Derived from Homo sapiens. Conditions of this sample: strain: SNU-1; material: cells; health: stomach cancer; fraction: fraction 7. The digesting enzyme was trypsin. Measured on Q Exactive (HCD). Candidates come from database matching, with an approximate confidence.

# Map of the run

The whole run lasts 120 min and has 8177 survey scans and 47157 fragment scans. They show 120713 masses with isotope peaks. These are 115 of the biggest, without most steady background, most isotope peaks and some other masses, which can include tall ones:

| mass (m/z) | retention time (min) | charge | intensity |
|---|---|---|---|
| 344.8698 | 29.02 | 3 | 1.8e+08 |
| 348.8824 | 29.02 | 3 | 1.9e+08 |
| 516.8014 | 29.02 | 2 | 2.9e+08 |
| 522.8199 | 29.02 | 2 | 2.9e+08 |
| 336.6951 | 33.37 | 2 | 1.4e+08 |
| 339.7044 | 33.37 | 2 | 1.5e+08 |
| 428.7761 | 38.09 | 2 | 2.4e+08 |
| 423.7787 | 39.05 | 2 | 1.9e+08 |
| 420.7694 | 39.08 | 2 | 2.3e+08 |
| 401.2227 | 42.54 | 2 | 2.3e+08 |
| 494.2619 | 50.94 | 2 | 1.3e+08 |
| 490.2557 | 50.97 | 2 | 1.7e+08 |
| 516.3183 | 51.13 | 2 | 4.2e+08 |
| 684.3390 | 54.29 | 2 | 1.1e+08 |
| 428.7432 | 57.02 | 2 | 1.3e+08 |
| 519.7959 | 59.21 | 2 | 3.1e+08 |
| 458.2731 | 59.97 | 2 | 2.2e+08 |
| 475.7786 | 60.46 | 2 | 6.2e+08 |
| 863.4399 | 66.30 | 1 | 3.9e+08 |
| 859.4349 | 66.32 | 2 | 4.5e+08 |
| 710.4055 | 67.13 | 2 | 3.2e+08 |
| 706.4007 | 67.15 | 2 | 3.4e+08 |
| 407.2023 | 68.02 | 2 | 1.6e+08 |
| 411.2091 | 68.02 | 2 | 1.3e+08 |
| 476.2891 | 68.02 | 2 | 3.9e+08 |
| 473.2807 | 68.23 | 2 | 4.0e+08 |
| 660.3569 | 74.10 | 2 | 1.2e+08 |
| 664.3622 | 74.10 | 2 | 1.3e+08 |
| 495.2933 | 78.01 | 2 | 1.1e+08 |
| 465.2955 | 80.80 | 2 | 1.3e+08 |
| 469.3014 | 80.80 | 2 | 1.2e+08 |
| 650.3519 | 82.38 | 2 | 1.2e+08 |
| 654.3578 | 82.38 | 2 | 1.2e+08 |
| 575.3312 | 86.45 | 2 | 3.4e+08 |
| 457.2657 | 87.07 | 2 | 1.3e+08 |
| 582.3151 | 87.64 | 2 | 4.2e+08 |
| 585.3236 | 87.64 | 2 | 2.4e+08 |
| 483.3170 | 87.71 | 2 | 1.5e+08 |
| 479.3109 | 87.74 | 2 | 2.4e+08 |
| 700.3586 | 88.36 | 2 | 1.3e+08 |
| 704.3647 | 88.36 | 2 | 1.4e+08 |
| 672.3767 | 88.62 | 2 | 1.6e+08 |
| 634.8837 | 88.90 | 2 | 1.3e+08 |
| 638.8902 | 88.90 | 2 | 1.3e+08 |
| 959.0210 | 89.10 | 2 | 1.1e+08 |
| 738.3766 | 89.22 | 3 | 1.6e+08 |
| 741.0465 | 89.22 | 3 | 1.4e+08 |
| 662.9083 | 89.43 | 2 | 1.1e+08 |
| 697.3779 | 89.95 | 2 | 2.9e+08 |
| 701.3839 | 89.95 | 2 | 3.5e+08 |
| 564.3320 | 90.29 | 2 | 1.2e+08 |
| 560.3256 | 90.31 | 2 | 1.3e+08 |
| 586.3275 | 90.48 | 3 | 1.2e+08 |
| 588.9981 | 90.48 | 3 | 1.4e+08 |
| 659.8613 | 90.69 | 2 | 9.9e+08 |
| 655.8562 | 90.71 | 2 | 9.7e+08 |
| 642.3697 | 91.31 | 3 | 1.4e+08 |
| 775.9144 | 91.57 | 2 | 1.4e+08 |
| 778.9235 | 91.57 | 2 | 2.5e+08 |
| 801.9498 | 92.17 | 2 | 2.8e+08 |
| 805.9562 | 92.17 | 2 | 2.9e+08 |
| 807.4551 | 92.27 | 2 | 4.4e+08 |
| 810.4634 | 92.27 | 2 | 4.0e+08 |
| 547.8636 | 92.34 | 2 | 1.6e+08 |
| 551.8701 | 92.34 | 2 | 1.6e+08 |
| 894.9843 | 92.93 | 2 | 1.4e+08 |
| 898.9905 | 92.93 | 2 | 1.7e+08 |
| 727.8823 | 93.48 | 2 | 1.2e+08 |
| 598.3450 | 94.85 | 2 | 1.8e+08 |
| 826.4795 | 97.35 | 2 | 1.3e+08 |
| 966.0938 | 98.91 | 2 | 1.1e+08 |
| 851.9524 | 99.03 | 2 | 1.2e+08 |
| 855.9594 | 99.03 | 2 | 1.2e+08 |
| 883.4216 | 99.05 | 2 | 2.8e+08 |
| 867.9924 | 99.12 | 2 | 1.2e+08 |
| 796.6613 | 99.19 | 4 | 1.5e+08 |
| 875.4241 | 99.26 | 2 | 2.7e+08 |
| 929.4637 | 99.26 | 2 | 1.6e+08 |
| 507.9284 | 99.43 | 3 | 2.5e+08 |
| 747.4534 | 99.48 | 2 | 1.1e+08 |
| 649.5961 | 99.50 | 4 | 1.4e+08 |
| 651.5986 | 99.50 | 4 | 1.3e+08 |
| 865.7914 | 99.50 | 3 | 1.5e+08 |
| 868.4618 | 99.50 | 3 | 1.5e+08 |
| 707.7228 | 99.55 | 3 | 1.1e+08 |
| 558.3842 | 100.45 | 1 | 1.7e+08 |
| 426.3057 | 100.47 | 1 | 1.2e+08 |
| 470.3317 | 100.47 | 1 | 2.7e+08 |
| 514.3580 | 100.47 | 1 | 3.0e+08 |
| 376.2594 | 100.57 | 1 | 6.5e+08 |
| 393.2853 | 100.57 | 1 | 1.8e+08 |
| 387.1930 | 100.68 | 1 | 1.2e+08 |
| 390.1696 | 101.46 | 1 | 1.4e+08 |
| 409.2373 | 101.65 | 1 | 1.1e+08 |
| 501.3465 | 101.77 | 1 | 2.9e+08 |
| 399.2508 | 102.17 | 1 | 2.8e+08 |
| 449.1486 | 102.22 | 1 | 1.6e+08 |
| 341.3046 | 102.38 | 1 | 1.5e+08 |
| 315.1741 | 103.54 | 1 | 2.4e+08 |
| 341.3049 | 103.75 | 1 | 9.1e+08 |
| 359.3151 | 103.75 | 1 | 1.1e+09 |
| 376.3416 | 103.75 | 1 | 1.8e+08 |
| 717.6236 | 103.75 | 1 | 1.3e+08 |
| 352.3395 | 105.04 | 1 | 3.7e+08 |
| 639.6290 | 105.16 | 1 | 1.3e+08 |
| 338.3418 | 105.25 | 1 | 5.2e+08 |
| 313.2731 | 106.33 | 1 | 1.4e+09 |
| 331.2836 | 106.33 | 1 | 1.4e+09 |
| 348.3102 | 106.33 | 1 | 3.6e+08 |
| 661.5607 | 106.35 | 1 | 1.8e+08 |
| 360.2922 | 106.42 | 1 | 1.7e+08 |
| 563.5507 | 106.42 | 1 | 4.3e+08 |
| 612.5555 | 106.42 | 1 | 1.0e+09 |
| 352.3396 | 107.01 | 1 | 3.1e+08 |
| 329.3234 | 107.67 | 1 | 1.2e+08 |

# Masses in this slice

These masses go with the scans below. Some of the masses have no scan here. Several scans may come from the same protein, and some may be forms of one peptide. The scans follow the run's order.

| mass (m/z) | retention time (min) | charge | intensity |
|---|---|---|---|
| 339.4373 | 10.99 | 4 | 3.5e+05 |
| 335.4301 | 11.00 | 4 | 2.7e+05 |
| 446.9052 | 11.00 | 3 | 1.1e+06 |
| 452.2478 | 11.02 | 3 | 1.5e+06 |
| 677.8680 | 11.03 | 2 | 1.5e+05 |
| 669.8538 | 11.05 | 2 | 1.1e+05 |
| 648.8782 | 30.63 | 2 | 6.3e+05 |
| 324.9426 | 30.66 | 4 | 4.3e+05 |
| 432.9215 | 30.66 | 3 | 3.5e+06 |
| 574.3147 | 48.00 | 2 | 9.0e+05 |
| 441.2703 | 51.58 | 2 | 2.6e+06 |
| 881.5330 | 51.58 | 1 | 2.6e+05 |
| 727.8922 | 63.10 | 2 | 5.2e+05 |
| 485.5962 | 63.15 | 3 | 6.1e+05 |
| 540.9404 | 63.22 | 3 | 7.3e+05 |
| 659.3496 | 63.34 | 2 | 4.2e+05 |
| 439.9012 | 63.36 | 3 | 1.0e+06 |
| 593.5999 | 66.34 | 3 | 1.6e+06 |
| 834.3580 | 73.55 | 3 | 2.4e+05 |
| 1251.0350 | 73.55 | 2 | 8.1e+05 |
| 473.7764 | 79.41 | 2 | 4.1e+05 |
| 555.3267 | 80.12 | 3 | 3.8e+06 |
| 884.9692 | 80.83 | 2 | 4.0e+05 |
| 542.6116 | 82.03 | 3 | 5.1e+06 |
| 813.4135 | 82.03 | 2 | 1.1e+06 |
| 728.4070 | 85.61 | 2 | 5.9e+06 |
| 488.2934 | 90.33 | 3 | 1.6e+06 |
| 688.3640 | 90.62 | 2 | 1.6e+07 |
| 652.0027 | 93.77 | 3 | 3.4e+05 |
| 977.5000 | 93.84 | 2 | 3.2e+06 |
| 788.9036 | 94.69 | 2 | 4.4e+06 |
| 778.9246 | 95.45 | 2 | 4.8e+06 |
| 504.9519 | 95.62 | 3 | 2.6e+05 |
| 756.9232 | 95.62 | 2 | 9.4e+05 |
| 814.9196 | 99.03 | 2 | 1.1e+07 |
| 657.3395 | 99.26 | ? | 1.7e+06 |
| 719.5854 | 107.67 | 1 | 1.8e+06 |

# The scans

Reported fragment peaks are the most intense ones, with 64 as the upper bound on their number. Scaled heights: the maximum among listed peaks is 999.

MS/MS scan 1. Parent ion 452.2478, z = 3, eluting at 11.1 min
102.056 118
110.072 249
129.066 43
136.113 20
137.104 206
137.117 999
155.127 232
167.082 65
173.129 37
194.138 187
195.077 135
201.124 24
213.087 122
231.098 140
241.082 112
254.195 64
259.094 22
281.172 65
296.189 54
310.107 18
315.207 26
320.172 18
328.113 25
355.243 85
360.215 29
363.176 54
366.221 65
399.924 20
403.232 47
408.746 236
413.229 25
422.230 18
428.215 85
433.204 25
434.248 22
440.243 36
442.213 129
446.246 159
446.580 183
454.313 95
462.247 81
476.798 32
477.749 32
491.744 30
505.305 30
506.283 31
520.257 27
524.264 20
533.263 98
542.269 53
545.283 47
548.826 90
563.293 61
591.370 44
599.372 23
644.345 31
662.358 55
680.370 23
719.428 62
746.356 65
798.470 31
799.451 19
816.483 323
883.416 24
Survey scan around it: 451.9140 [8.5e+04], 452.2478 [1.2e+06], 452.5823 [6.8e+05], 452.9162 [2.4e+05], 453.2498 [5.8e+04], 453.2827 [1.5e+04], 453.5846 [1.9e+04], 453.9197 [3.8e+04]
Ions assigned: a1 = 102.056, imm H = 110.072, int. GA = 129.066, y1-H2O = 137.117, y1 = 155.127, int. VT-CO = 173.129, int. GK[Label:13C(6)15N(2)] = 194.138, int. VT = 201.124, a2 = 231.098, b2-H2O = 241.082, y2 = 254.195, b2 = 259.094, int. SGK[Label:13C(6)15N(2)] = 281.172, y5^2 = 296.189, b3-H2O = 328.113, y3 = 355.243, y7^2 = 360.215, int. PGAH = 363.176, y11^3 = 366.221, y8^2 = 408.746, b9-H2O^2 = 442.213, precursor-H2O^3 = 446.246, precursor-H2O^3 isotope = 446.580, y4 = 454.313, int. PGAHV = 462.247, y9^2 = 476.798, b10-H2O^2 = 491.744, y10^2 = 505.305, b11-H2O^2 = 542.269, y11^2 = 548.826, int. PGAHVT = 563.293, y5 = 591.370, y7 = 719.428, b8-H2O = 746.356, y8-H2O = 798.470, y8-NH3 = 799.451, y8 = 816.483, b9-H2O = 883.416
Rank 1: EESGK[Label:13C(6)15N(2)]PGAHVTVK[Label:13C(6)15N(2)]
Confidence: 99%
Other possibilities: none
Protein: Heterogeneous nuclear ribonucleoproteins A2/B1 (HNRNPA2B1, P22626)

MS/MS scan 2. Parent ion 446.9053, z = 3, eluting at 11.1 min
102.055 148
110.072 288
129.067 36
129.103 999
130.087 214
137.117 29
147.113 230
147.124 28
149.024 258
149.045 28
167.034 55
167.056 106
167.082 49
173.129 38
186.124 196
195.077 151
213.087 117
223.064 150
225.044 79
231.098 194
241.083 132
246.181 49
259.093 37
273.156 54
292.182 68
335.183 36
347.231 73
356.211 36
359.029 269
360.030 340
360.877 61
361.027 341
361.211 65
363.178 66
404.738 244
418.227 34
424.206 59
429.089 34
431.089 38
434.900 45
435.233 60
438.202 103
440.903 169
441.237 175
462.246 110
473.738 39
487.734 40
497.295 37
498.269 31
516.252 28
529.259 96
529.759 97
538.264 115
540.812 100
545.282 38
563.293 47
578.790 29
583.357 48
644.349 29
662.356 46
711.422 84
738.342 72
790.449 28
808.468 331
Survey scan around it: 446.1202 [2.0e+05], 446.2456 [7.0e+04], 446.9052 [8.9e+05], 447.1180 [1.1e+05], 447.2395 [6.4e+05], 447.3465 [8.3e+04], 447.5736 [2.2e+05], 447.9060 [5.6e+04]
Compared with scan 1, this peptide measures about 16.03 Da lighter. The peaks in common include that scan's b2. Moved by the same mass, divided by the ion's charge: scan 1's y10^2 to 497.295, y11^2 to 540.812, y11^3 to 360.877.
Ions assigned: a1 = 102.055, imm H = 110.072, int. GA = 129.067, y1-H2O = 129.103, y1-NH3 = 130.087, y1 = 147.113, int. GK = 186.124, a2 = 231.098, b2-H2O = 241.083, y2 = 246.181, b2 = 259.093, int. SGK = 273.156, y5^2 = 292.182, y3 = 347.231, y7^2 = 356.211, y11^3 = 360.877, y11^3 isotope = 361.211, int. PGAH = 363.178, y8^2 = 404.738, b9-H2O^2 = 438.202, precursor-H2O^3 = 440.903, precursor-H2O^3 isotope = 441.237, int. PGAHV = 462.246, b10-H2O^2 = 487.734, y10^2 = 497.295, b11-H2O^2 = 538.264, y11^2 = 540.812, int. PGAHVT = 563.293, y5 = 583.357, y7 = 711.422, b8-H2O = 738.342, y8 = 808.468
Rank 1: EESGKPGAHVTVK
Confidence: 99%
Other possibilities: none
Protein: Heterogeneous nuclear ribonucleoproteins A2/B1 (HNRNPA2B1, P22626)

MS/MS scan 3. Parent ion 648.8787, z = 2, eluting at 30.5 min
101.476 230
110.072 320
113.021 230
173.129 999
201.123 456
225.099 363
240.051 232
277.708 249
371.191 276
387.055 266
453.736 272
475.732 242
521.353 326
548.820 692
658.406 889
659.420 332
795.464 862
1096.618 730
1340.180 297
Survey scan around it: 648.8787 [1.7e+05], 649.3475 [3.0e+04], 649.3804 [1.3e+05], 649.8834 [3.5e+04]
Ions assigned: imm H = 110.072, a2 = 173.129, b2 = 201.123, b4-H2O = 371.191, y4 = 521.353, y9^2 = 548.820, y5 = 658.406, y6 = 795.464, y9 = 1096.618
Rank 1: TVSTLHHVLQR[Label:13C(6)]
Confidence: 90%
Other possibilities: none
Protein: Pyridoxal kinase (PDXK, O00764)

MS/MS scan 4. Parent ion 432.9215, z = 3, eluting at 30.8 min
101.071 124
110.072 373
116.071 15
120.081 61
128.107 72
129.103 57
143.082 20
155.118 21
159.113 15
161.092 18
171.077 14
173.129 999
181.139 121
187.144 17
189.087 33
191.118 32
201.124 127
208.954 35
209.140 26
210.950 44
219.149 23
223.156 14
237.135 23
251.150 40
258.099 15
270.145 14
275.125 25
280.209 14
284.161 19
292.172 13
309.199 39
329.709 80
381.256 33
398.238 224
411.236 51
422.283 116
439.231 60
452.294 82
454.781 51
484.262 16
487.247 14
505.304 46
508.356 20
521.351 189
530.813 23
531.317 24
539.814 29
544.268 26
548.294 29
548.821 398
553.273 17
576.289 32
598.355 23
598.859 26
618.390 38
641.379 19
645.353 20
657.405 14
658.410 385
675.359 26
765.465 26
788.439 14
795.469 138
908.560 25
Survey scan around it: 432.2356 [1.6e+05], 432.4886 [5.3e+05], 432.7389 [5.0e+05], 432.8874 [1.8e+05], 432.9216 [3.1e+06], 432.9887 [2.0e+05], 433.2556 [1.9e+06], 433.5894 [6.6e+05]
Same neutral mass as scan 3, in a different charge state and at about the same time. Shared peaks include scan 3's b2, y4, y5, y6 and y9^2.
Ions assigned: imm Q = 101.071, imm H = 110.072, int. ST-CO = 161.092, int. ST-H2O = 171.077, a2 = 173.129, y1 = 181.139, int. ST = 189.087, b2 = 201.124, int. HV-CO = 209.140, int. LH-CO = 223.156, int. HV = 237.135, int. LH = 251.150, b3-H2O = 270.145, int. HH = 275.125, y2-NH3 = 292.172, y2 = 309.199, y5^2 = 329.709, y6^2 = 398.238, y3 = 422.283, int. STLH = 439.231, y7^2 = 454.781, y8^2 = 505.304, y4 = 521.351, y9-H2O^2 = 539.814, y9^2 = 548.821, y10^2 = 598.355, y10^2 isotope = 598.859, y5-NH3 = 641.379, y5 = 658.410, y6 = 795.469, y7 = 908.560
Rank 1: TVSTLHHVLQR[Label:13C(6)]
Confidence: 99%
Other possibilities: none
Protein: Pyridoxal kinase (PDXK, O00764)

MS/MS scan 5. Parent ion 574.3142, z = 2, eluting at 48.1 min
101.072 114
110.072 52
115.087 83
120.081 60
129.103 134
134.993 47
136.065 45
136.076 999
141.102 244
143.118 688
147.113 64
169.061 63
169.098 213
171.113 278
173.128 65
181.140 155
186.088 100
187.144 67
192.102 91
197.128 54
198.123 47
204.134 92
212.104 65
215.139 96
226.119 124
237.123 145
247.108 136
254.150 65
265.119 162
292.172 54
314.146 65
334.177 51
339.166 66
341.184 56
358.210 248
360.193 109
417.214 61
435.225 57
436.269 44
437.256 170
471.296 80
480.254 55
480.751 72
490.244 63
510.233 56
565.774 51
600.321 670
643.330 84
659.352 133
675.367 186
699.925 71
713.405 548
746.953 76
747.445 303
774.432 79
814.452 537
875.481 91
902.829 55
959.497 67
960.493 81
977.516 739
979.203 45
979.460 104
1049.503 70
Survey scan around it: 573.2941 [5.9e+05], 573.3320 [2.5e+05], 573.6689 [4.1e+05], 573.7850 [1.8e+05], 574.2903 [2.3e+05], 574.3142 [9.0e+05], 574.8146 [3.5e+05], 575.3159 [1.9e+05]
Ions assigned: imm Q = 101.072, imm Y = 136.076, a2 = 143.118, b2 = 171.113, y1 = 181.140, int. TL-CO = 187.144, int. TL-H2O = 197.128, int. TL = 215.139, int. YT-CO = 237.123, int. YT-H2O = 247.108, int. YT = 265.119, y2-NH3 = 292.172, b3 = 334.177, b4-H2O = 417.214, b4 = 435.225, y3 = 437.256, y7-H2O^2 = 480.254, y7-NH3^2 = 480.751, y4 = 600.321, y5 = 713.405, y6 = 814.452, y7-NH3 = 960.493, y7 = 977.516
Rank 1: AVYTLYQQR[Label:13C(6)]
Confidence: 99%
Other possibilities: none
Protein: Testis-expressed protein 10 (TEX10, Q9NXF1)

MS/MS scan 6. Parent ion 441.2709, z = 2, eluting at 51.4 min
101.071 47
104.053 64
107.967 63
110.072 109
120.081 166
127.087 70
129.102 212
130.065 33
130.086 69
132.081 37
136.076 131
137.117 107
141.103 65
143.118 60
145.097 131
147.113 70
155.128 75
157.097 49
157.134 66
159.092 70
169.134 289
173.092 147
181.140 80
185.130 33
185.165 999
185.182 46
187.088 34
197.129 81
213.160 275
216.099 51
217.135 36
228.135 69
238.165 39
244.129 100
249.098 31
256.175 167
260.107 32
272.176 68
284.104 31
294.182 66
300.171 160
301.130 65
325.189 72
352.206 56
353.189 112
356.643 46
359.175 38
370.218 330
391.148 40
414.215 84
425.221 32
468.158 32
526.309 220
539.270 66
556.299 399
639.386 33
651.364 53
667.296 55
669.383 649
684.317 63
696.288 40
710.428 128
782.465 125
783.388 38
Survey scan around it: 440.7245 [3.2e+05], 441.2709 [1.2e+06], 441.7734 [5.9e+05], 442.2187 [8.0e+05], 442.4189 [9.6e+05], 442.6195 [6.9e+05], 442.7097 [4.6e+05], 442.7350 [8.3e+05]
Ions assigned: y1-H2O = 137.117, y1 = 155.128, imm W = 159.092, a2 = 185.165, b2 = 213.160, int. NT = 216.099, y2-H2O = 238.165, y2 = 256.175, int. IW-CO = 272.176, int. IW = 300.171, int. WN = 301.130, y3-H2O = 352.206, y3-NH3 = 353.189, y3 = 370.218, int. IWN = 414.215, y4-NH3 = 539.270, y4 = 556.299, y5 = 669.383, y6 = 782.465
Rank 1: VIIWNTK[Label:13C(6)15N(2)]
Confidence: 99%
Other possibilities: none
Protein: Myoferlin (MYOF, Q9NZM1)

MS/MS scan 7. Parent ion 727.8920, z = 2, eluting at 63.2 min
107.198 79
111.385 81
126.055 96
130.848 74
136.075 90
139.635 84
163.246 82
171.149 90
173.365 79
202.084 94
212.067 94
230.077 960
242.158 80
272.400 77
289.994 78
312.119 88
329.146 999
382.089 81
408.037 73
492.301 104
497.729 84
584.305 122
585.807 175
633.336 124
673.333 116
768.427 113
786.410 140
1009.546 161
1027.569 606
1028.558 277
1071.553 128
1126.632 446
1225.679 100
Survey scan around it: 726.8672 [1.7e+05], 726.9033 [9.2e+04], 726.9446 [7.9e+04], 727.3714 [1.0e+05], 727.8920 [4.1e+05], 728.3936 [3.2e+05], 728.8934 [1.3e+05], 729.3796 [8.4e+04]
Ions assigned: imm Y = 136.075, a2 = 202.084, b2-H2O = 212.067, b2 = 230.077, y2 = 242.158, b3-NH3 = 312.119, b3 = 329.146, y4 = 492.301, y9-H2O = 1009.546, y9 = 1027.569, y10 = 1126.632, y11 = 1225.679
Rank 1: NDVVGTTYLHLSK[Label:13C(6)15N(2)]
Confidence: 85%
Other possibilities: none
Protein: Myoferlin (MYOF, Q9NZM1)

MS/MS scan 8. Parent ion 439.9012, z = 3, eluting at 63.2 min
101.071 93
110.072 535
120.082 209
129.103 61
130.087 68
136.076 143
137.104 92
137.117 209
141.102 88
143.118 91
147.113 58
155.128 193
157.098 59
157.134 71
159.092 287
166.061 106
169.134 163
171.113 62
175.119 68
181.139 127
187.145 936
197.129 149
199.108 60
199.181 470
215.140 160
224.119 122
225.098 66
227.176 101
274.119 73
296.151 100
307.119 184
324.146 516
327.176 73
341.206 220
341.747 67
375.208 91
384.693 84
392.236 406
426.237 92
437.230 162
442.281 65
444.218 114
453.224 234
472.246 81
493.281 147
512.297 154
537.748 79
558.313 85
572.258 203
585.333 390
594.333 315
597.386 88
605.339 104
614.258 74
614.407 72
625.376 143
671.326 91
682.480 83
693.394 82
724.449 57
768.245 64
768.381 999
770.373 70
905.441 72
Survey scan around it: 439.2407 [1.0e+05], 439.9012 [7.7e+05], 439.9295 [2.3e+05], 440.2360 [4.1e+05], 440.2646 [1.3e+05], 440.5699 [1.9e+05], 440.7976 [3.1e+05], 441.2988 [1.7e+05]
Ions assigned: imm H = 110.072, y1-H2O = 137.117, y1 = 155.128, imm W = 159.092, a2 = 199.181, b2 = 227.176, y3 = 327.176, y7^2 = 384.693, int. LWH = 437.230, y8-H2O^2 = 444.218, y8^2 = 453.224, y9-NH3^2 = 537.748, y5 = 572.258, int. PVMNGD = 614.258, y6 = 671.326, y7 = 768.381, y8 = 905.441
Rank 1: LLWHPVMNGDK[Label:13C(6)15N(2)]
Confidence: 99%
Other possibilities: none
Protein: Myoferlin (MYOF, Q9NZM1)

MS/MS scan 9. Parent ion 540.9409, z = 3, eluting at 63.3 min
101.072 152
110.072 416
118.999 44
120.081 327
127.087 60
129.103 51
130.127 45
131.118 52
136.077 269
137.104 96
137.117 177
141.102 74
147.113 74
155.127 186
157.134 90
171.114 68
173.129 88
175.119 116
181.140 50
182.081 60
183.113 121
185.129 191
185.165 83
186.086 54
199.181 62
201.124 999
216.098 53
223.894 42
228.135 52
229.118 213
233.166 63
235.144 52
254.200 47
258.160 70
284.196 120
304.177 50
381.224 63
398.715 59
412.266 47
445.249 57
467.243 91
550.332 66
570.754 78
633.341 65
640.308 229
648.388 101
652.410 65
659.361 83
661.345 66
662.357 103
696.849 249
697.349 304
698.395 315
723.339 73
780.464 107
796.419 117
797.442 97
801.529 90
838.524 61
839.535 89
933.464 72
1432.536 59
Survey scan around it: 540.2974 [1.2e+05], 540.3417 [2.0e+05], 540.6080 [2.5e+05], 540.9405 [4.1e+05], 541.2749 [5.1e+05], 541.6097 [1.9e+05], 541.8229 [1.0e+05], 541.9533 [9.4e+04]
Ions assigned: imm Q = 101.072, imm H = 110.072, imm Y = 136.077, y1-H2O = 137.117, y1 = 155.127, a2 = 201.124, int. AGV = 228.135, b2 = 229.118, y2 = 254.200, y7^2 = 398.715, y8^2 = 467.243, y11^2 = 640.308, y6 = 659.361, y12^2 = 696.849, y12^2 isotope = 697.349, y7 = 796.419, y8 = 933.464
Rank 1: DLLSQMHHYNAGVK[Label:13C(6)15N(2)]
Confidence: 99%
Other possibilities: none
Protein: Testis-expressed protein 10 (TEX10, Q9NXF1)

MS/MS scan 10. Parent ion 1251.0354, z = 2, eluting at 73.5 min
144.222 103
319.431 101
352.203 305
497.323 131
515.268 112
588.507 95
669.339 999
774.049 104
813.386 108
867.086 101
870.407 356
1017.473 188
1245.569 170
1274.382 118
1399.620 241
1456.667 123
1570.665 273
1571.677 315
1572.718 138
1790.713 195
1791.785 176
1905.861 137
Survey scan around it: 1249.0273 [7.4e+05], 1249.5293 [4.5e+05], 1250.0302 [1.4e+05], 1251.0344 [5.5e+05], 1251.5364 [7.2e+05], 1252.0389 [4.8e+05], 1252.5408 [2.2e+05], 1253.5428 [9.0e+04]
Ions assigned: y4 = 352.203, y5 = 515.268, y7 = 669.339, y9 = 813.386, y10 = 870.407, y11 = 1017.473, y14 = 1245.569, y16 = 1399.620, y17 = 1456.667
Rank 1: GFGDGYNGYGGGPGGGNFGGSPGYGGGR[Label:13C(6)]
Confidence: 90%
Other possibilities: none
Protein: Heterogeneous nuclear ribonucleoproteins A2/B1 (HNRNPA2B1, P22626)

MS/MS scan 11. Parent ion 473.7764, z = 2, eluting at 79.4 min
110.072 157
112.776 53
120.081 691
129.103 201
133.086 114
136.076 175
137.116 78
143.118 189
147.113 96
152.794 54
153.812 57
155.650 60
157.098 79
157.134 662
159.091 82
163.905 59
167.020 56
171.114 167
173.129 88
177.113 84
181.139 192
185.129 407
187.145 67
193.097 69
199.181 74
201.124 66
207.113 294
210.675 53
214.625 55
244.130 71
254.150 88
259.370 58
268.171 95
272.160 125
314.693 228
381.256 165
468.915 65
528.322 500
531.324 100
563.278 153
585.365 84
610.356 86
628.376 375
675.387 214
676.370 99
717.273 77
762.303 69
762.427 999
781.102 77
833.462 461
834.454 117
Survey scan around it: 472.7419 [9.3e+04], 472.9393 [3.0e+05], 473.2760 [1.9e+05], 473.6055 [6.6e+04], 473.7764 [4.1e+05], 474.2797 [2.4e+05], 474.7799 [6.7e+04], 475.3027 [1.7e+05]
Ions assigned: imm F = 120.081, a2 = 157.134, int. LS-CO = 173.129, y1 = 181.139, b2 = 185.129, int. LS = 201.124, b3-H2O = 254.150, y2 = 268.171, b3 = 272.160, y3 = 381.256, y4 = 528.322, y5 = 675.387, y6 = 762.427, y7 = 833.462
Rank 1: LASFFLSR[Label:13C(6)]
Confidence: 99%
Other possibilities: none
Protein: Proline-, glutamic acid- and leucine-rich protein 1 (PELP1, Q8IZL8)

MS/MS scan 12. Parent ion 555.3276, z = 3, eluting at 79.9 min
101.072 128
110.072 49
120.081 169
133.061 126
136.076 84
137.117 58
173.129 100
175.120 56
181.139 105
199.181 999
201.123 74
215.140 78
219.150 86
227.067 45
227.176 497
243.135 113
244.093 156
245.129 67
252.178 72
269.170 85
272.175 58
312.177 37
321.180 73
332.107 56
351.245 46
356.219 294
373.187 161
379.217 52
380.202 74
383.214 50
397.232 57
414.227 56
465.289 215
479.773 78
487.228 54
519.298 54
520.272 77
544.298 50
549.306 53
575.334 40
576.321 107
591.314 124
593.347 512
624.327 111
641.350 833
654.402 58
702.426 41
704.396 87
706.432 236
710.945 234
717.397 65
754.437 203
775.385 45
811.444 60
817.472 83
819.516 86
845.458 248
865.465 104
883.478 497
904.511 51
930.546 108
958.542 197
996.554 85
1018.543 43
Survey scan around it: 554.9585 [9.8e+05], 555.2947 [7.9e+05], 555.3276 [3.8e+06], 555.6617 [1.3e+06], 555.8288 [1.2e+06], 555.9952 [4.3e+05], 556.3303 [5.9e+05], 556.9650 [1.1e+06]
Ions assigned: imm Q = 101.072, y1 = 181.139, b2-NH3 = 227.067, b2 = 244.093, y2 = 252.178, y3 = 351.245, b7-H2O^2 = 414.227, y4 = 465.289, b8^2 = 479.773, b4 = 519.298, y5-NH3 = 576.321, y5 = 593.347, y11^2 = 654.402, y12-NH3^2 = 702.426, y6 = 706.432, y12^2 = 710.945, b6 = 717.397, y7 = 819.516, b7 = 845.458, y8-NH3 = 930.546, b8 = 958.542
Rank 1: DQLR[Label:13C(6)]PTQLLQNVAR[Label:13C(6)]
Confidence: 99%
Other possibilities: none
Protein: Myoferlin (MYOF, Q9NZM1)

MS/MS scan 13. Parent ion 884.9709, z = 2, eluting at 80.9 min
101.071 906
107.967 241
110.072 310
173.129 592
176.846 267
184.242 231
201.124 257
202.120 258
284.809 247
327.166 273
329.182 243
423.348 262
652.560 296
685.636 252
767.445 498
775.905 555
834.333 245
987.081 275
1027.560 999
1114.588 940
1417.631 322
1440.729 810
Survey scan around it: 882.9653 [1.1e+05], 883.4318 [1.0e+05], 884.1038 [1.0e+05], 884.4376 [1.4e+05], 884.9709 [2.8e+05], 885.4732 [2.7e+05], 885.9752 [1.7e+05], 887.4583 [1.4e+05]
Ions assigned: imm Q = 101.071, a2 = 173.129, b2 = 201.124, int. QPT = 327.166, b3 = 329.182, y6 = 767.445, y13-H2O^2 = 775.905, y8 = 1027.560, y9 = 1114.588, y12 = 1440.729
Rank 1: TVQPTQSPYPTQLFR[Label:13C(6)]
Confidence: 90%
Other possibilities: none
Protein: ETS-related transcription factor Elf-1 (ELF1, P32519)

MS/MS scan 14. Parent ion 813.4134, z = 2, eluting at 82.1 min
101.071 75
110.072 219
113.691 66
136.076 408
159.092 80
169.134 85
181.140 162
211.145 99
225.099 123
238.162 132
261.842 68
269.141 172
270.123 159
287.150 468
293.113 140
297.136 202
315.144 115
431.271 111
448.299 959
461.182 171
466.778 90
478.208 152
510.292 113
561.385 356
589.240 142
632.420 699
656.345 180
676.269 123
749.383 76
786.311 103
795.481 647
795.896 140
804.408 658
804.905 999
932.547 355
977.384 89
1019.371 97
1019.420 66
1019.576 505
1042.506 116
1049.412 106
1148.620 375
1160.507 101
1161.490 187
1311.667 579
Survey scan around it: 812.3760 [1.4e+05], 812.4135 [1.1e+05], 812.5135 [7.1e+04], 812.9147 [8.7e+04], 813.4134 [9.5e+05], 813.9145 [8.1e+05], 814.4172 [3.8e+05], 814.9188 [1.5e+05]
Ions assigned: a1 = 101.071, imm H = 110.072, imm Y = 136.076, imm W = 159.092, y1 = 181.140, int. LP = 211.145, int. SH = 225.099, y2 = 238.162, a2 = 287.150, int. YE = 293.113, b2-H2O = 297.136, b2 = 315.144, y4-NH3 = 431.271, y4 = 448.299, b3-NH3 = 461.182, y8^2 = 466.778, b3 = 478.208, y9^2 = 510.292, y5 = 561.385, b4-H2O = 589.240, y6 = 632.420, y11^2 = 656.345, b5-H2O = 676.269, y12^2 = 749.383, y7 = 795.481, precursor-H2O^2 = 804.408, precursor-NH3^2 = 804.905, y8 = 932.547, b7-NH3 = 977.384, y9 = 1019.576, y10 = 1148.620, b9-H2O = 1160.507, b9-NH3 = 1161.490, y11 = 1311.667
Rank 1: QWYESHYALPLGR[Label:13C(6)]
Confidence: 99%
Other possibilities: none
Protein: Small ribosomal subunit protein eS8 (RPS8, P62241)

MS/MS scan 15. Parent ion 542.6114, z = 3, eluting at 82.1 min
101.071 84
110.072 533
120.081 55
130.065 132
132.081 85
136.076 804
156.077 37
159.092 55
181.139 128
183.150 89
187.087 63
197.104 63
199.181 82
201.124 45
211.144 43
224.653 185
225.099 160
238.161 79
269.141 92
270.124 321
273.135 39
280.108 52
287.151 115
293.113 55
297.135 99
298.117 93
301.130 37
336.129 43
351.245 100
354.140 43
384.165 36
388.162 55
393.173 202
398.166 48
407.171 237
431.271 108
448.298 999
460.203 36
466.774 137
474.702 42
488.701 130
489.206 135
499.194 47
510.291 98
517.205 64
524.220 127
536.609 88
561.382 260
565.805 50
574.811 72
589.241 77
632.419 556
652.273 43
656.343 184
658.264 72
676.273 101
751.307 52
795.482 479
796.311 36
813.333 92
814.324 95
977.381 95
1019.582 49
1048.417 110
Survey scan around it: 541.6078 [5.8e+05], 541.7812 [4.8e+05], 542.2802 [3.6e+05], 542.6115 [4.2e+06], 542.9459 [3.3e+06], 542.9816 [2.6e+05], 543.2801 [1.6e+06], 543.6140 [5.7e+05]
The same neutral mass as scan 14, in a different charge state and at about the same time. Recurring here: scan 14's y4, y5, y6, y7, y8^2, y9, y9^2 and y11^2.
Ions assigned: a1 = 101.071, imm H = 110.072, imm Y = 136.076, imm W = 159.092, y1 = 181.139, int. LP-CO = 183.150, int. SH-CO = 197.104, int. LP = 211.144, y4^2 = 224.653, int. SH = 225.099, y2 = 238.161, int. HY-CO = 273.135, a2 = 287.151, int. YE = 293.113, b2-H2O = 297.135, b2-NH3 = 298.117, int. HY = 301.130, int. ESH-H2O = 336.129, y3 = 351.245, int. ESH = 354.140, int. SHY = 388.162, b6-H2O^2 = 407.171, y4-NH3 = 431.271, y4 = 448.298, b3-H2O = 460.203, y8^2 = 466.774, b7-H2O^2 = 488.701, b7-H2O^2 isotope = 489.206, y9^2 = 510.291, int. YESH = 517.205, b8-H2O^2 = 524.220, precursor-H2O^3 = 536.609, y5 = 561.382, y10-H2O^2 = 565.805, y10^2 = 574.811, b4-H2O = 589.241, y6 = 632.419, y11^2 = 656.343, b5-H2O = 676.273, y7 = 795.482, b6-H2O = 813.333, b6-NH3 = 814.324, b7-NH3 = 977.381, y9 = 1019.582, b8-NH3 = 1048.417
Rank 1: QWYESHYALPLGR[Label:13C(6)]
Confidence: 99%
Other possibilities: none
Protein: Small ribosomal subunit protein eS8 (RPS8, P62241)

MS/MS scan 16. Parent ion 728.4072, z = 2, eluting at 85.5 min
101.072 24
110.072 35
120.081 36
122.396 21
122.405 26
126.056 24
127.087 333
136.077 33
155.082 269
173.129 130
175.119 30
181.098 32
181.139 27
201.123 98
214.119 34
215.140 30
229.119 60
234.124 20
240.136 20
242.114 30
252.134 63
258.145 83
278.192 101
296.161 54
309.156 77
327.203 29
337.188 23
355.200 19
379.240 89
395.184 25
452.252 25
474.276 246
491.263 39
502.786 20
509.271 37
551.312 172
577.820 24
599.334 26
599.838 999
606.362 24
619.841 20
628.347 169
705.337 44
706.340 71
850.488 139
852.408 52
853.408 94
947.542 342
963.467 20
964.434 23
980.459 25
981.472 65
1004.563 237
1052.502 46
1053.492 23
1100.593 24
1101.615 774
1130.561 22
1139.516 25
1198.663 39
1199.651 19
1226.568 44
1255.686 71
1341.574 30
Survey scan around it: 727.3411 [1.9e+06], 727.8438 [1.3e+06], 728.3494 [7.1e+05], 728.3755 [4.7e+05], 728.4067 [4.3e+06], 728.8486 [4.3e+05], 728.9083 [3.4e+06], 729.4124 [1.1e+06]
Ions assigned: imm F = 120.081, int. GP-CO = 127.087, int. GP = 155.082, a2 = 173.129, y1 = 181.139, b2 = 201.123, int. IT = 215.140, b3-H2O = 240.136, int. GPP = 252.134, b3 = 258.145, y2 = 278.192, int. GPPG = 309.156, a4 = 327.203, b4-H2O = 337.188, b4 = 355.200, y3 = 379.240, b5 = 452.252, y8^2 = 474.276, b6-H2O = 491.263, y9^2 = 502.786, b6 = 509.271, y10^2 = 551.312, y11^2 = 599.838, y5 = 606.362, y12-NH3^2 = 619.841, y12^2 = 628.347, y7 = 850.488, y8 = 947.542, y9 = 1004.563, y10 = 1101.615, y11 = 1198.663, y12 = 1255.686
Rank 1: SLGPPGPPFNITPR[Label:13C(6)]
Confidence: 99%
Other possibilities: none
Protein: Myoferlin (MYOF, Q9NZM1)

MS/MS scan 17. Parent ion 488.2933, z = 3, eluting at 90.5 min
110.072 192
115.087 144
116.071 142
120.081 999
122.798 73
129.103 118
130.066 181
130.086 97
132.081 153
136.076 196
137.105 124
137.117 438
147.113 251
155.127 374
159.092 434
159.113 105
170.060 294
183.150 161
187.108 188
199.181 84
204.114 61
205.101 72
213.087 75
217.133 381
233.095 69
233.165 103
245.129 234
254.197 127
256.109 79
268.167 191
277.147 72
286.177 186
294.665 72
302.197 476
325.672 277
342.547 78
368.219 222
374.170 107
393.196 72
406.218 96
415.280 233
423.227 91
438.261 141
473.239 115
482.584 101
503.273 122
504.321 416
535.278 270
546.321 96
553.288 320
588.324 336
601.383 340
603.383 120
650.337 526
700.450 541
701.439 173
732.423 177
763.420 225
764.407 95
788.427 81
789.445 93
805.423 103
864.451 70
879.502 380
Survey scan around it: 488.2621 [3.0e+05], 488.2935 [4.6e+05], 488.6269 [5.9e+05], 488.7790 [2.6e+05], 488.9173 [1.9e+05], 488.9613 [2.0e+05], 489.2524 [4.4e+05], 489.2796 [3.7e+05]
Ions assigned: imm F = 120.081, y1-H2O = 137.117, y1 = 155.127, b2 = 205.101, int. VSV-H2O = 268.167, b5^2 = 277.147, int. VSV = 286.177, y2 = 302.197, b6^2 = 325.672, int. GK[Label:13C(6)15N(2)]PD = 406.218, y3 = 415.280, int. PDPI = 423.227, b4 = 438.261, b5-H2O = 535.278, b5 = 553.288, y5 = 601.383, b6 = 650.337, y6 = 700.450, b7 = 763.420
Rank 1: FGK[Label:13C(6)15N(2)]PDPIVSVIFK[Label:13C(6)15N(2)]
Confidence: 99%
Other possibilities: none
Protein: Myoferlin (MYOF, Q9NZM1)

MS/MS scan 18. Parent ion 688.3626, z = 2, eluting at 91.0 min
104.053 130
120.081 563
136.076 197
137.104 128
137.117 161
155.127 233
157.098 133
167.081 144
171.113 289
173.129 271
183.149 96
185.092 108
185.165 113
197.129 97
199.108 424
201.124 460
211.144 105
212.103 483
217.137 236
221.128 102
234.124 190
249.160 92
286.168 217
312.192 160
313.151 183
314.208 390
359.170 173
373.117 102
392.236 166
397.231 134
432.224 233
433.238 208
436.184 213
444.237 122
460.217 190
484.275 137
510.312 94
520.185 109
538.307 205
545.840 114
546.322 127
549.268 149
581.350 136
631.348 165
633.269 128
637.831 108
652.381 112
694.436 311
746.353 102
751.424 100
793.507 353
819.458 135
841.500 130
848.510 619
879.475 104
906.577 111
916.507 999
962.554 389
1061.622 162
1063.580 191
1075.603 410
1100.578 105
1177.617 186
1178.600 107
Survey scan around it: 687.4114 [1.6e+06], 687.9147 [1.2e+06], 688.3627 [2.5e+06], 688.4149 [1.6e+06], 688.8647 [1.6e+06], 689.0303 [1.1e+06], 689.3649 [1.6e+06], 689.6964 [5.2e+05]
Ions assigned: imm M = 104.053, imm F = 120.081, y1-H2O = 137.117, y1 = 155.127, a2 = 171.113, b2 = 199.108, y2 = 286.168, b3 = 313.151, int. PNF = 359.170, a4 = 432.224, y3 = 433.238, b4 = 460.217, int. PSSVL = 484.275, y4 = 546.322, int. PSSVLF = 631.348, y11^2 = 637.831, y7 = 819.458, y8 = 916.507, y9 = 1063.580, y10 = 1177.617
Rank 1: TPNFPSSVLFMK[Label:13C(6)15N(2)]
Confidence: 99%
Other possibilities: none
Protein: Myoferlin (MYOF, Q9NZM1)

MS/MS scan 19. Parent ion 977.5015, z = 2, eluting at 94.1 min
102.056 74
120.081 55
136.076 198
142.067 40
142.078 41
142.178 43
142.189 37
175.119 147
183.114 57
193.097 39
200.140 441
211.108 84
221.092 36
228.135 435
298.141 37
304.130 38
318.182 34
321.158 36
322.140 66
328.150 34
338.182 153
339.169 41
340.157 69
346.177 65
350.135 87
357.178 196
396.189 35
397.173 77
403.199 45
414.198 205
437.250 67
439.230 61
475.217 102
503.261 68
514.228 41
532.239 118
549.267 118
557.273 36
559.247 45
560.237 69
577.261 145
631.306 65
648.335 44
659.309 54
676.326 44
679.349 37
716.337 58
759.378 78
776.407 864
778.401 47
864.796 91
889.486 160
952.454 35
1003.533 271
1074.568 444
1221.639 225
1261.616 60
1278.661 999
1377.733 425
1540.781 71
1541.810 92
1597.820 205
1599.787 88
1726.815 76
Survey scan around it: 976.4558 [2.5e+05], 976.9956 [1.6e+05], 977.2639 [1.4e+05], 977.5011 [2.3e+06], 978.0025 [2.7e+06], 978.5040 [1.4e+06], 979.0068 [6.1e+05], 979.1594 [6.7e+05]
Ions assigned: imm E = 102.056, imm F = 120.081, imm Y = 136.076, y1 = 175.119, int. GY-CO = 193.097, a2 = 200.140, b2-NH3 = 211.108, int. GY = 221.092, b2 = 228.135, y2-NH3 = 321.158, y2 = 338.182, b3-H2O = 339.169, int. EGY = 350.135, b3 = 357.178, b4-H2O = 396.189, b4-NH3 = 397.173, b4 = 414.198, y3 = 437.250, int. NLPN = 439.230, a5 = 549.267, b5-H2O = 559.247, b5-NH3 = 560.237, b5 = 577.261, a6 = 648.335, b6-NH3 = 659.309, b6 = 676.326, y5 = 679.349, y6-NH3 = 759.378, y6 = 776.407, y7 = 889.486, y8 = 1003.533, y9 = 1074.568, y10 = 1221.639, y11 = 1278.661, y12 = 1377.733, y13 = 1540.781, y14 = 1597.820, b15-NH3 = 1599.787
Rank 1: NLEGYVGFANLPNQVYR
Confidence: 90%
Other possibilities: none
Protein: Septin-7 (SEPTIN7, Q16181)

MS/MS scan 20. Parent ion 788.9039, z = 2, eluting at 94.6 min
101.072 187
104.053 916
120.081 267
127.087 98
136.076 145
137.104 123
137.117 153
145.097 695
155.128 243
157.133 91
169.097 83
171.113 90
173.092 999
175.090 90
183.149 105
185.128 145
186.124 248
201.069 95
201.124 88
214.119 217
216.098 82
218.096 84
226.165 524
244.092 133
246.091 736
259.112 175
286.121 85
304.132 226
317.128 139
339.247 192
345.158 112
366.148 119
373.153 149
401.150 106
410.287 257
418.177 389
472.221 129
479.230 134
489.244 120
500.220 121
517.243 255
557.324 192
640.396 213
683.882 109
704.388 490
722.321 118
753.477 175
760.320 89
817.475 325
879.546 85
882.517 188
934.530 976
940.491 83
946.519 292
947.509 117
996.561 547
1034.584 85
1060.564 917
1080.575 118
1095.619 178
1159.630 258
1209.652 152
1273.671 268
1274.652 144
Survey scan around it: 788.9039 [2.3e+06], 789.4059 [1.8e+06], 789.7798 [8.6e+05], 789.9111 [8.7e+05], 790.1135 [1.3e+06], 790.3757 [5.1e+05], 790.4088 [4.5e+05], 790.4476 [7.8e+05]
Ions assigned: imm M = 104.053, imm F = 120.081, y1-H2O = 137.117, a2 = 145.097, y1 = 155.128, int. AI-CO = 157.133, b2 = 173.092, int. AI = 185.128, int. NV-CO = 186.124, int. NV = 214.119, int. NE-CO = 216.098, int. MN-CO = 218.096, y2 = 226.165, int. NE = 244.092, int. MN = 246.091, b3-H2O = 286.121, b3 = 304.132, int. AMN = 317.128, y3 = 339.247, int. MNV = 345.158, int. FM[Oxidation]A = 366.148, b4-NH3 = 401.150, y4 = 410.287, b4 = 418.177, int. IFM[Oxidation]A = 479.230, b5-NH3 = 500.220, b5 = 517.243, y5 = 557.324, y6-CH4SO = 640.396, y6 = 704.388, y7-CH4SO = 753.477, y7 = 817.475, y8-CH4SO = 882.517, y8 = 946.519, y9-CH4SO = 996.561, y9 = 1060.564, y10 = 1159.630, y11 = 1273.671
Rank 1: TAMNVNEIFM[Oxidation]AIAK[Label:13C(6)15N(2)]
Confidence: 99%
Other possibilities: none
Protein: Ras-related protein Rab-5C (RAB5C, P51148)

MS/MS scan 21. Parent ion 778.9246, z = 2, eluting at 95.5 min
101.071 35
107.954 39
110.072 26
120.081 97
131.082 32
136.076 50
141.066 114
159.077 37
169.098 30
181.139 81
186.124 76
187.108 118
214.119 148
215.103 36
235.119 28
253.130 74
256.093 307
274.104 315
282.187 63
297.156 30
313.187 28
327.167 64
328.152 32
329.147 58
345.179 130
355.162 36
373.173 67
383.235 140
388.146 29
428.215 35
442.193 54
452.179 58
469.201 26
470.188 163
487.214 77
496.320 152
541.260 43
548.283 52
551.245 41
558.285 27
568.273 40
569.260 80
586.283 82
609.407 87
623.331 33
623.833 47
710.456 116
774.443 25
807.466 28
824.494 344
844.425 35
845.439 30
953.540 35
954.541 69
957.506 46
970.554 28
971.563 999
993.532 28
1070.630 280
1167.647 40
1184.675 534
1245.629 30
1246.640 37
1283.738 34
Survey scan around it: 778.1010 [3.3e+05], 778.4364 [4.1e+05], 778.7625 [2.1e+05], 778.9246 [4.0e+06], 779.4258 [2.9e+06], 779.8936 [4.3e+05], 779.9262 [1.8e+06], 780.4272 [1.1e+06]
Ions assigned: imm F = 120.081, a2 = 131.082, b2-H2O = 141.066, b2 = 159.077, y1 = 181.139, int. VN-CO = 186.124, int. DV-CO = 187.108, int. VN = 214.119, int. DV = 215.103, b3-H2O = 256.093, b3 = 274.104, y2 = 282.187, int. VNV = 313.187, int. DVN = 329.147, a4 = 345.179, b4-H2O = 355.162, b4 = 373.173, y3 = 383.235, int. DVNV = 428.215, b5-H2O = 469.201, b5-NH3 = 470.188, b5 = 487.214, y4 = 496.320, a6 = 558.285, b6-H2O = 568.273, b6-NH3 = 569.260, b6 = 586.283, y5 = 609.407, y6 = 710.456, y7-NH3 = 807.466, y7 = 824.494, y8-NH3 = 954.541, y8 = 971.563, y9 = 1070.630, y10-NH3 = 1167.647, y10 = 1184.675, y11 = 1283.738
Rank 1: GTDVNVFNTILTTR[Label:13C(6)]
Confidence: 99%
Other possibilities: none
Protein: Annexin A1 (ANXA1, P04083)

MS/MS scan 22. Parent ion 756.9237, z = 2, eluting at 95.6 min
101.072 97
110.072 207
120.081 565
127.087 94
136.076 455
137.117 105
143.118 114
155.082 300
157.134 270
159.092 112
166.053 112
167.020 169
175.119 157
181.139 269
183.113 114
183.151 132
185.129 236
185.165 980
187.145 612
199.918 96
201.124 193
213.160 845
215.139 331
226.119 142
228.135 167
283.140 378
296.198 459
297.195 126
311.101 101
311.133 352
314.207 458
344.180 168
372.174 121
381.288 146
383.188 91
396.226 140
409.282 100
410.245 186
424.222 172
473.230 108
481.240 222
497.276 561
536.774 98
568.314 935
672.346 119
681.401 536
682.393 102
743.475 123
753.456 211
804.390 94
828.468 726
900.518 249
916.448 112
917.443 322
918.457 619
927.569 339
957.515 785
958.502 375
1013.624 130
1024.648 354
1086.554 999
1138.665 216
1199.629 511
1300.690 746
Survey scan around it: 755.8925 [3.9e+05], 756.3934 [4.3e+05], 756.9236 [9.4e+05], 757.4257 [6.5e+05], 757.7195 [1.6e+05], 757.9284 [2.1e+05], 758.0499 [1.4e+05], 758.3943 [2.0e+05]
Ions assigned: imm Q = 101.072, imm F = 120.081, int. LA-CO = 157.134, y1 = 181.139, int. VT-H2O = 183.113, int. LA = 185.129, a2 = 185.165, int. TL-CO = 187.145, int. VT = 201.124, b2 = 213.160, int. TL = 215.139, b3-H2O = 296.198, b3 = 314.207, int. TLE = 344.180, int. LEE = 372.174, b4-H2O = 409.282, y3 = 410.245, y4 = 497.276, y5 = 568.314, y6 = 681.401, y7 = 828.468, y8 = 957.515, y9 = 1086.554, y10 = 1199.629, y11 = 1300.690
Rank 1: LVTLEEFLASTQR[Label:13C(6)]
Confidence: 99%
Other possibilities: none
Protein: Nucleobindin-1 (NUCB1, Q02818)

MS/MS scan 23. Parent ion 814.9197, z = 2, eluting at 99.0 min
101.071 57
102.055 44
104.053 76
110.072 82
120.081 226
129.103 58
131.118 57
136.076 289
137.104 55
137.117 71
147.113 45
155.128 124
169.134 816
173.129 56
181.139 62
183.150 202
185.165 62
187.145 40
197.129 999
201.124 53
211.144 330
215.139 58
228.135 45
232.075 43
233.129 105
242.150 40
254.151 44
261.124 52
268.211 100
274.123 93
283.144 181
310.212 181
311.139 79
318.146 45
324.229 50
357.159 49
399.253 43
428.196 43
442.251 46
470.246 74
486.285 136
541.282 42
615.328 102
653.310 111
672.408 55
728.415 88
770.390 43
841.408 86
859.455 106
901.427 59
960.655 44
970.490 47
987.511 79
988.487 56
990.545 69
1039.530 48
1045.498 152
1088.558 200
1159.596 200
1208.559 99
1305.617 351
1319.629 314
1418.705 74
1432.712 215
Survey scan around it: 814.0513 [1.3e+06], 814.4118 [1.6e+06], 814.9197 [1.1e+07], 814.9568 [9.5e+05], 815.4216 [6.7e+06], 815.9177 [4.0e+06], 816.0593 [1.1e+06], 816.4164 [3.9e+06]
Ions assigned: imm Q = 101.071, imm M = 104.053, imm F = 120.081, imm Y = 136.076, y1 = 181.139, a2 = 183.150, b2 = 211.144, int. PYG = 318.146, b3 = 324.229, y11^2 = 653.310, y7 = 841.408, y8 = 988.487, y9 = 1045.498, y10 = 1208.559, y11 = 1305.617, y12 = 1418.705
Rank 1: LPLPYGFSAMQGWR[Label:13C(6)]
Confidence: 99%
Other possibilities: none
Protein: Protein phosphatase 1G (PPM1G, O15355)

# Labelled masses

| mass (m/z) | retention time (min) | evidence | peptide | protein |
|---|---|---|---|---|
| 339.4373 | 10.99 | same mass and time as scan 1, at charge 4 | EESGK[Label:13C(6)15N(2)]PGAHVTVK[Label:13C(6)15N(2)] | HNRNPA2B1 |
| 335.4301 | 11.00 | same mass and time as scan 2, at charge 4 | EESGKPGAHVTVK | HNRNPA2B1 |
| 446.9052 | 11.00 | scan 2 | EESGKPGAHVTVK | HNRNPA2B1 |
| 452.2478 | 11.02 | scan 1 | EESGK[Label:13C(6)15N(2)]PGAHVTVK[Label:13C(6)15N(2)] | HNRNPA2B1 |
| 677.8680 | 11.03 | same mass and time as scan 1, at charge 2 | EESGK[Label:13C(6)15N(2)]PGAHVTVK[Label:13C(6)15N(2)] | HNRNPA2B1 |
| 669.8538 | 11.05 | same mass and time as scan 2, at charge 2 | EESGKPGAHVTVK | HNRNPA2B1 |
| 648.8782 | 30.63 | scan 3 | TVSTLHHVLQR[Label:13C(6)] | PDXK |
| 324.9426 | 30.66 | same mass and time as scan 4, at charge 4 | TVSTLHHVLQR[Label:13C(6)] | PDXK |
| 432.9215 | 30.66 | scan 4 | TVSTLHHVLQR[Label:13C(6)] | PDXK |
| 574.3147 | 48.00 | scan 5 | AVYTLYQQR[Label:13C(6)] | TEX10 |
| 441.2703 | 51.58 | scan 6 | VIIWNTK[Label:13C(6)15N(2)] | MYOF |
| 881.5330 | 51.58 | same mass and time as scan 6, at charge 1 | VIIWNTK[Label:13C(6)15N(2)] | MYOF |
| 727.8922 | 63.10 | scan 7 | NDVVGTTYLHLSK[Label:13C(6)15N(2)] | MYOF |
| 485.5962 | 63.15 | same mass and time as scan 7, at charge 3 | NDVVGTTYLHLSK[Label:13C(6)15N(2)] | MYOF |
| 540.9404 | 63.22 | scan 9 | DLLSQMHHYNAGVK[Label:13C(6)15N(2)] | TEX10 |
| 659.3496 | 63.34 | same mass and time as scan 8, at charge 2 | LLWHPVMNGDK[Label:13C(6)15N(2)] | MYOF |
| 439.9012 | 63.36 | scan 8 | LLWHPVMNGDK[Label:13C(6)15N(2)] | MYOF |
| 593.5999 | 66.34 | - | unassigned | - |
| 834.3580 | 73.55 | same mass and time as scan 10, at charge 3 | GFGDGYNGYGGGPGGGNFGGSPGYGGGR[Label:13C(6)] | HNRNPA2B1 |
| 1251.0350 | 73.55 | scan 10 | GFGDGYNGYGGGPGGGNFGGSPGYGGGR[Label:13C(6)] | HNRNPA2B1 |
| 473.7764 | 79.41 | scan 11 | LASFFLSR[Label:13C(6)] | PELP1 |
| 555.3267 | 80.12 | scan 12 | DQLR[Label:13C(6)]PTQLLQNVAR[Label:13C(6)] | MYOF |
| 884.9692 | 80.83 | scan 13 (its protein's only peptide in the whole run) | TVQPTQSPYPTQLFR[Label:13C(6)] | ELF1 (rests on one peptide) |
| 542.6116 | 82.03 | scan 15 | QWYESHYALPLGR[Label:13C(6)] | RPS8 |
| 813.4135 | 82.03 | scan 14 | QWYESHYALPLGR[Label:13C(6)] | RPS8 |
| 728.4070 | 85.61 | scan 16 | SLGPPGPPFNITPR[Label:13C(6)] | MYOF |
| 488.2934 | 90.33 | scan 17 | FGK[Label:13C(6)15N(2)]PDPIVSVIFK[Label:13C(6)15N(2)] | MYOF |
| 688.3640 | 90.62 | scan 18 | TPNFPSSVLFMK[Label:13C(6)15N(2)] | MYOF |
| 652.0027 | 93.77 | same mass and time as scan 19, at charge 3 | NLEGYVGFANLPNQVYR | SEPTIN7 |
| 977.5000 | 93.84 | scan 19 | NLEGYVGFANLPNQVYR | SEPTIN7 |
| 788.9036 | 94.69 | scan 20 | TAMNVNEIFM[Oxidation]AIAK[Label:13C(6)15N(2)] | RAB5C |
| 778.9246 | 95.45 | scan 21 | GTDVNVFNTILTTR[Label:13C(6)] | ANXA1 |
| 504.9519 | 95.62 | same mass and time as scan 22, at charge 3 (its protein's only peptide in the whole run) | LVTLEEFLASTQR[Label:13C(6)] | NUCB1 (rests on one peptide) |
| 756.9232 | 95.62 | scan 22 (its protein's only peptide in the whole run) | LVTLEEFLASTQR[Label:13C(6)] | NUCB1 (rests on one peptide) |
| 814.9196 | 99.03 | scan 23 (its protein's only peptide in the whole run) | LPLPYGFSAMQGWR[Label:13C(6)] | PPM1G (rests on one peptide) |
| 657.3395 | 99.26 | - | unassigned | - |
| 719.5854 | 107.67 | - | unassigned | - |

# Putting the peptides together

- Scans 1, 2 and 10: 2 peptides of Heterogeneous nuclear ribonucleoproteins A2/B1 (HNRNPA2B1, P22626). These scans cover residues 100-112 and 239-266 of its 353 residues.
- Scans 5 and 9: 2 peptides of Testis-expressed protein 10 (TEX10, Q9NXF1). These scans cover residues 61-74 and 505-513 of its 929 residues.
- Scans 6, 7, 8, 12, 16, 17 and 18: 7 peptides of Myoferlin (MYOF, Q9NZM1). These scans cover residues 17-29, 451-463, 1248-1258, 1349-1360, 1669-1682, 1770-1783 and 1792-1798 of its 2061 residues.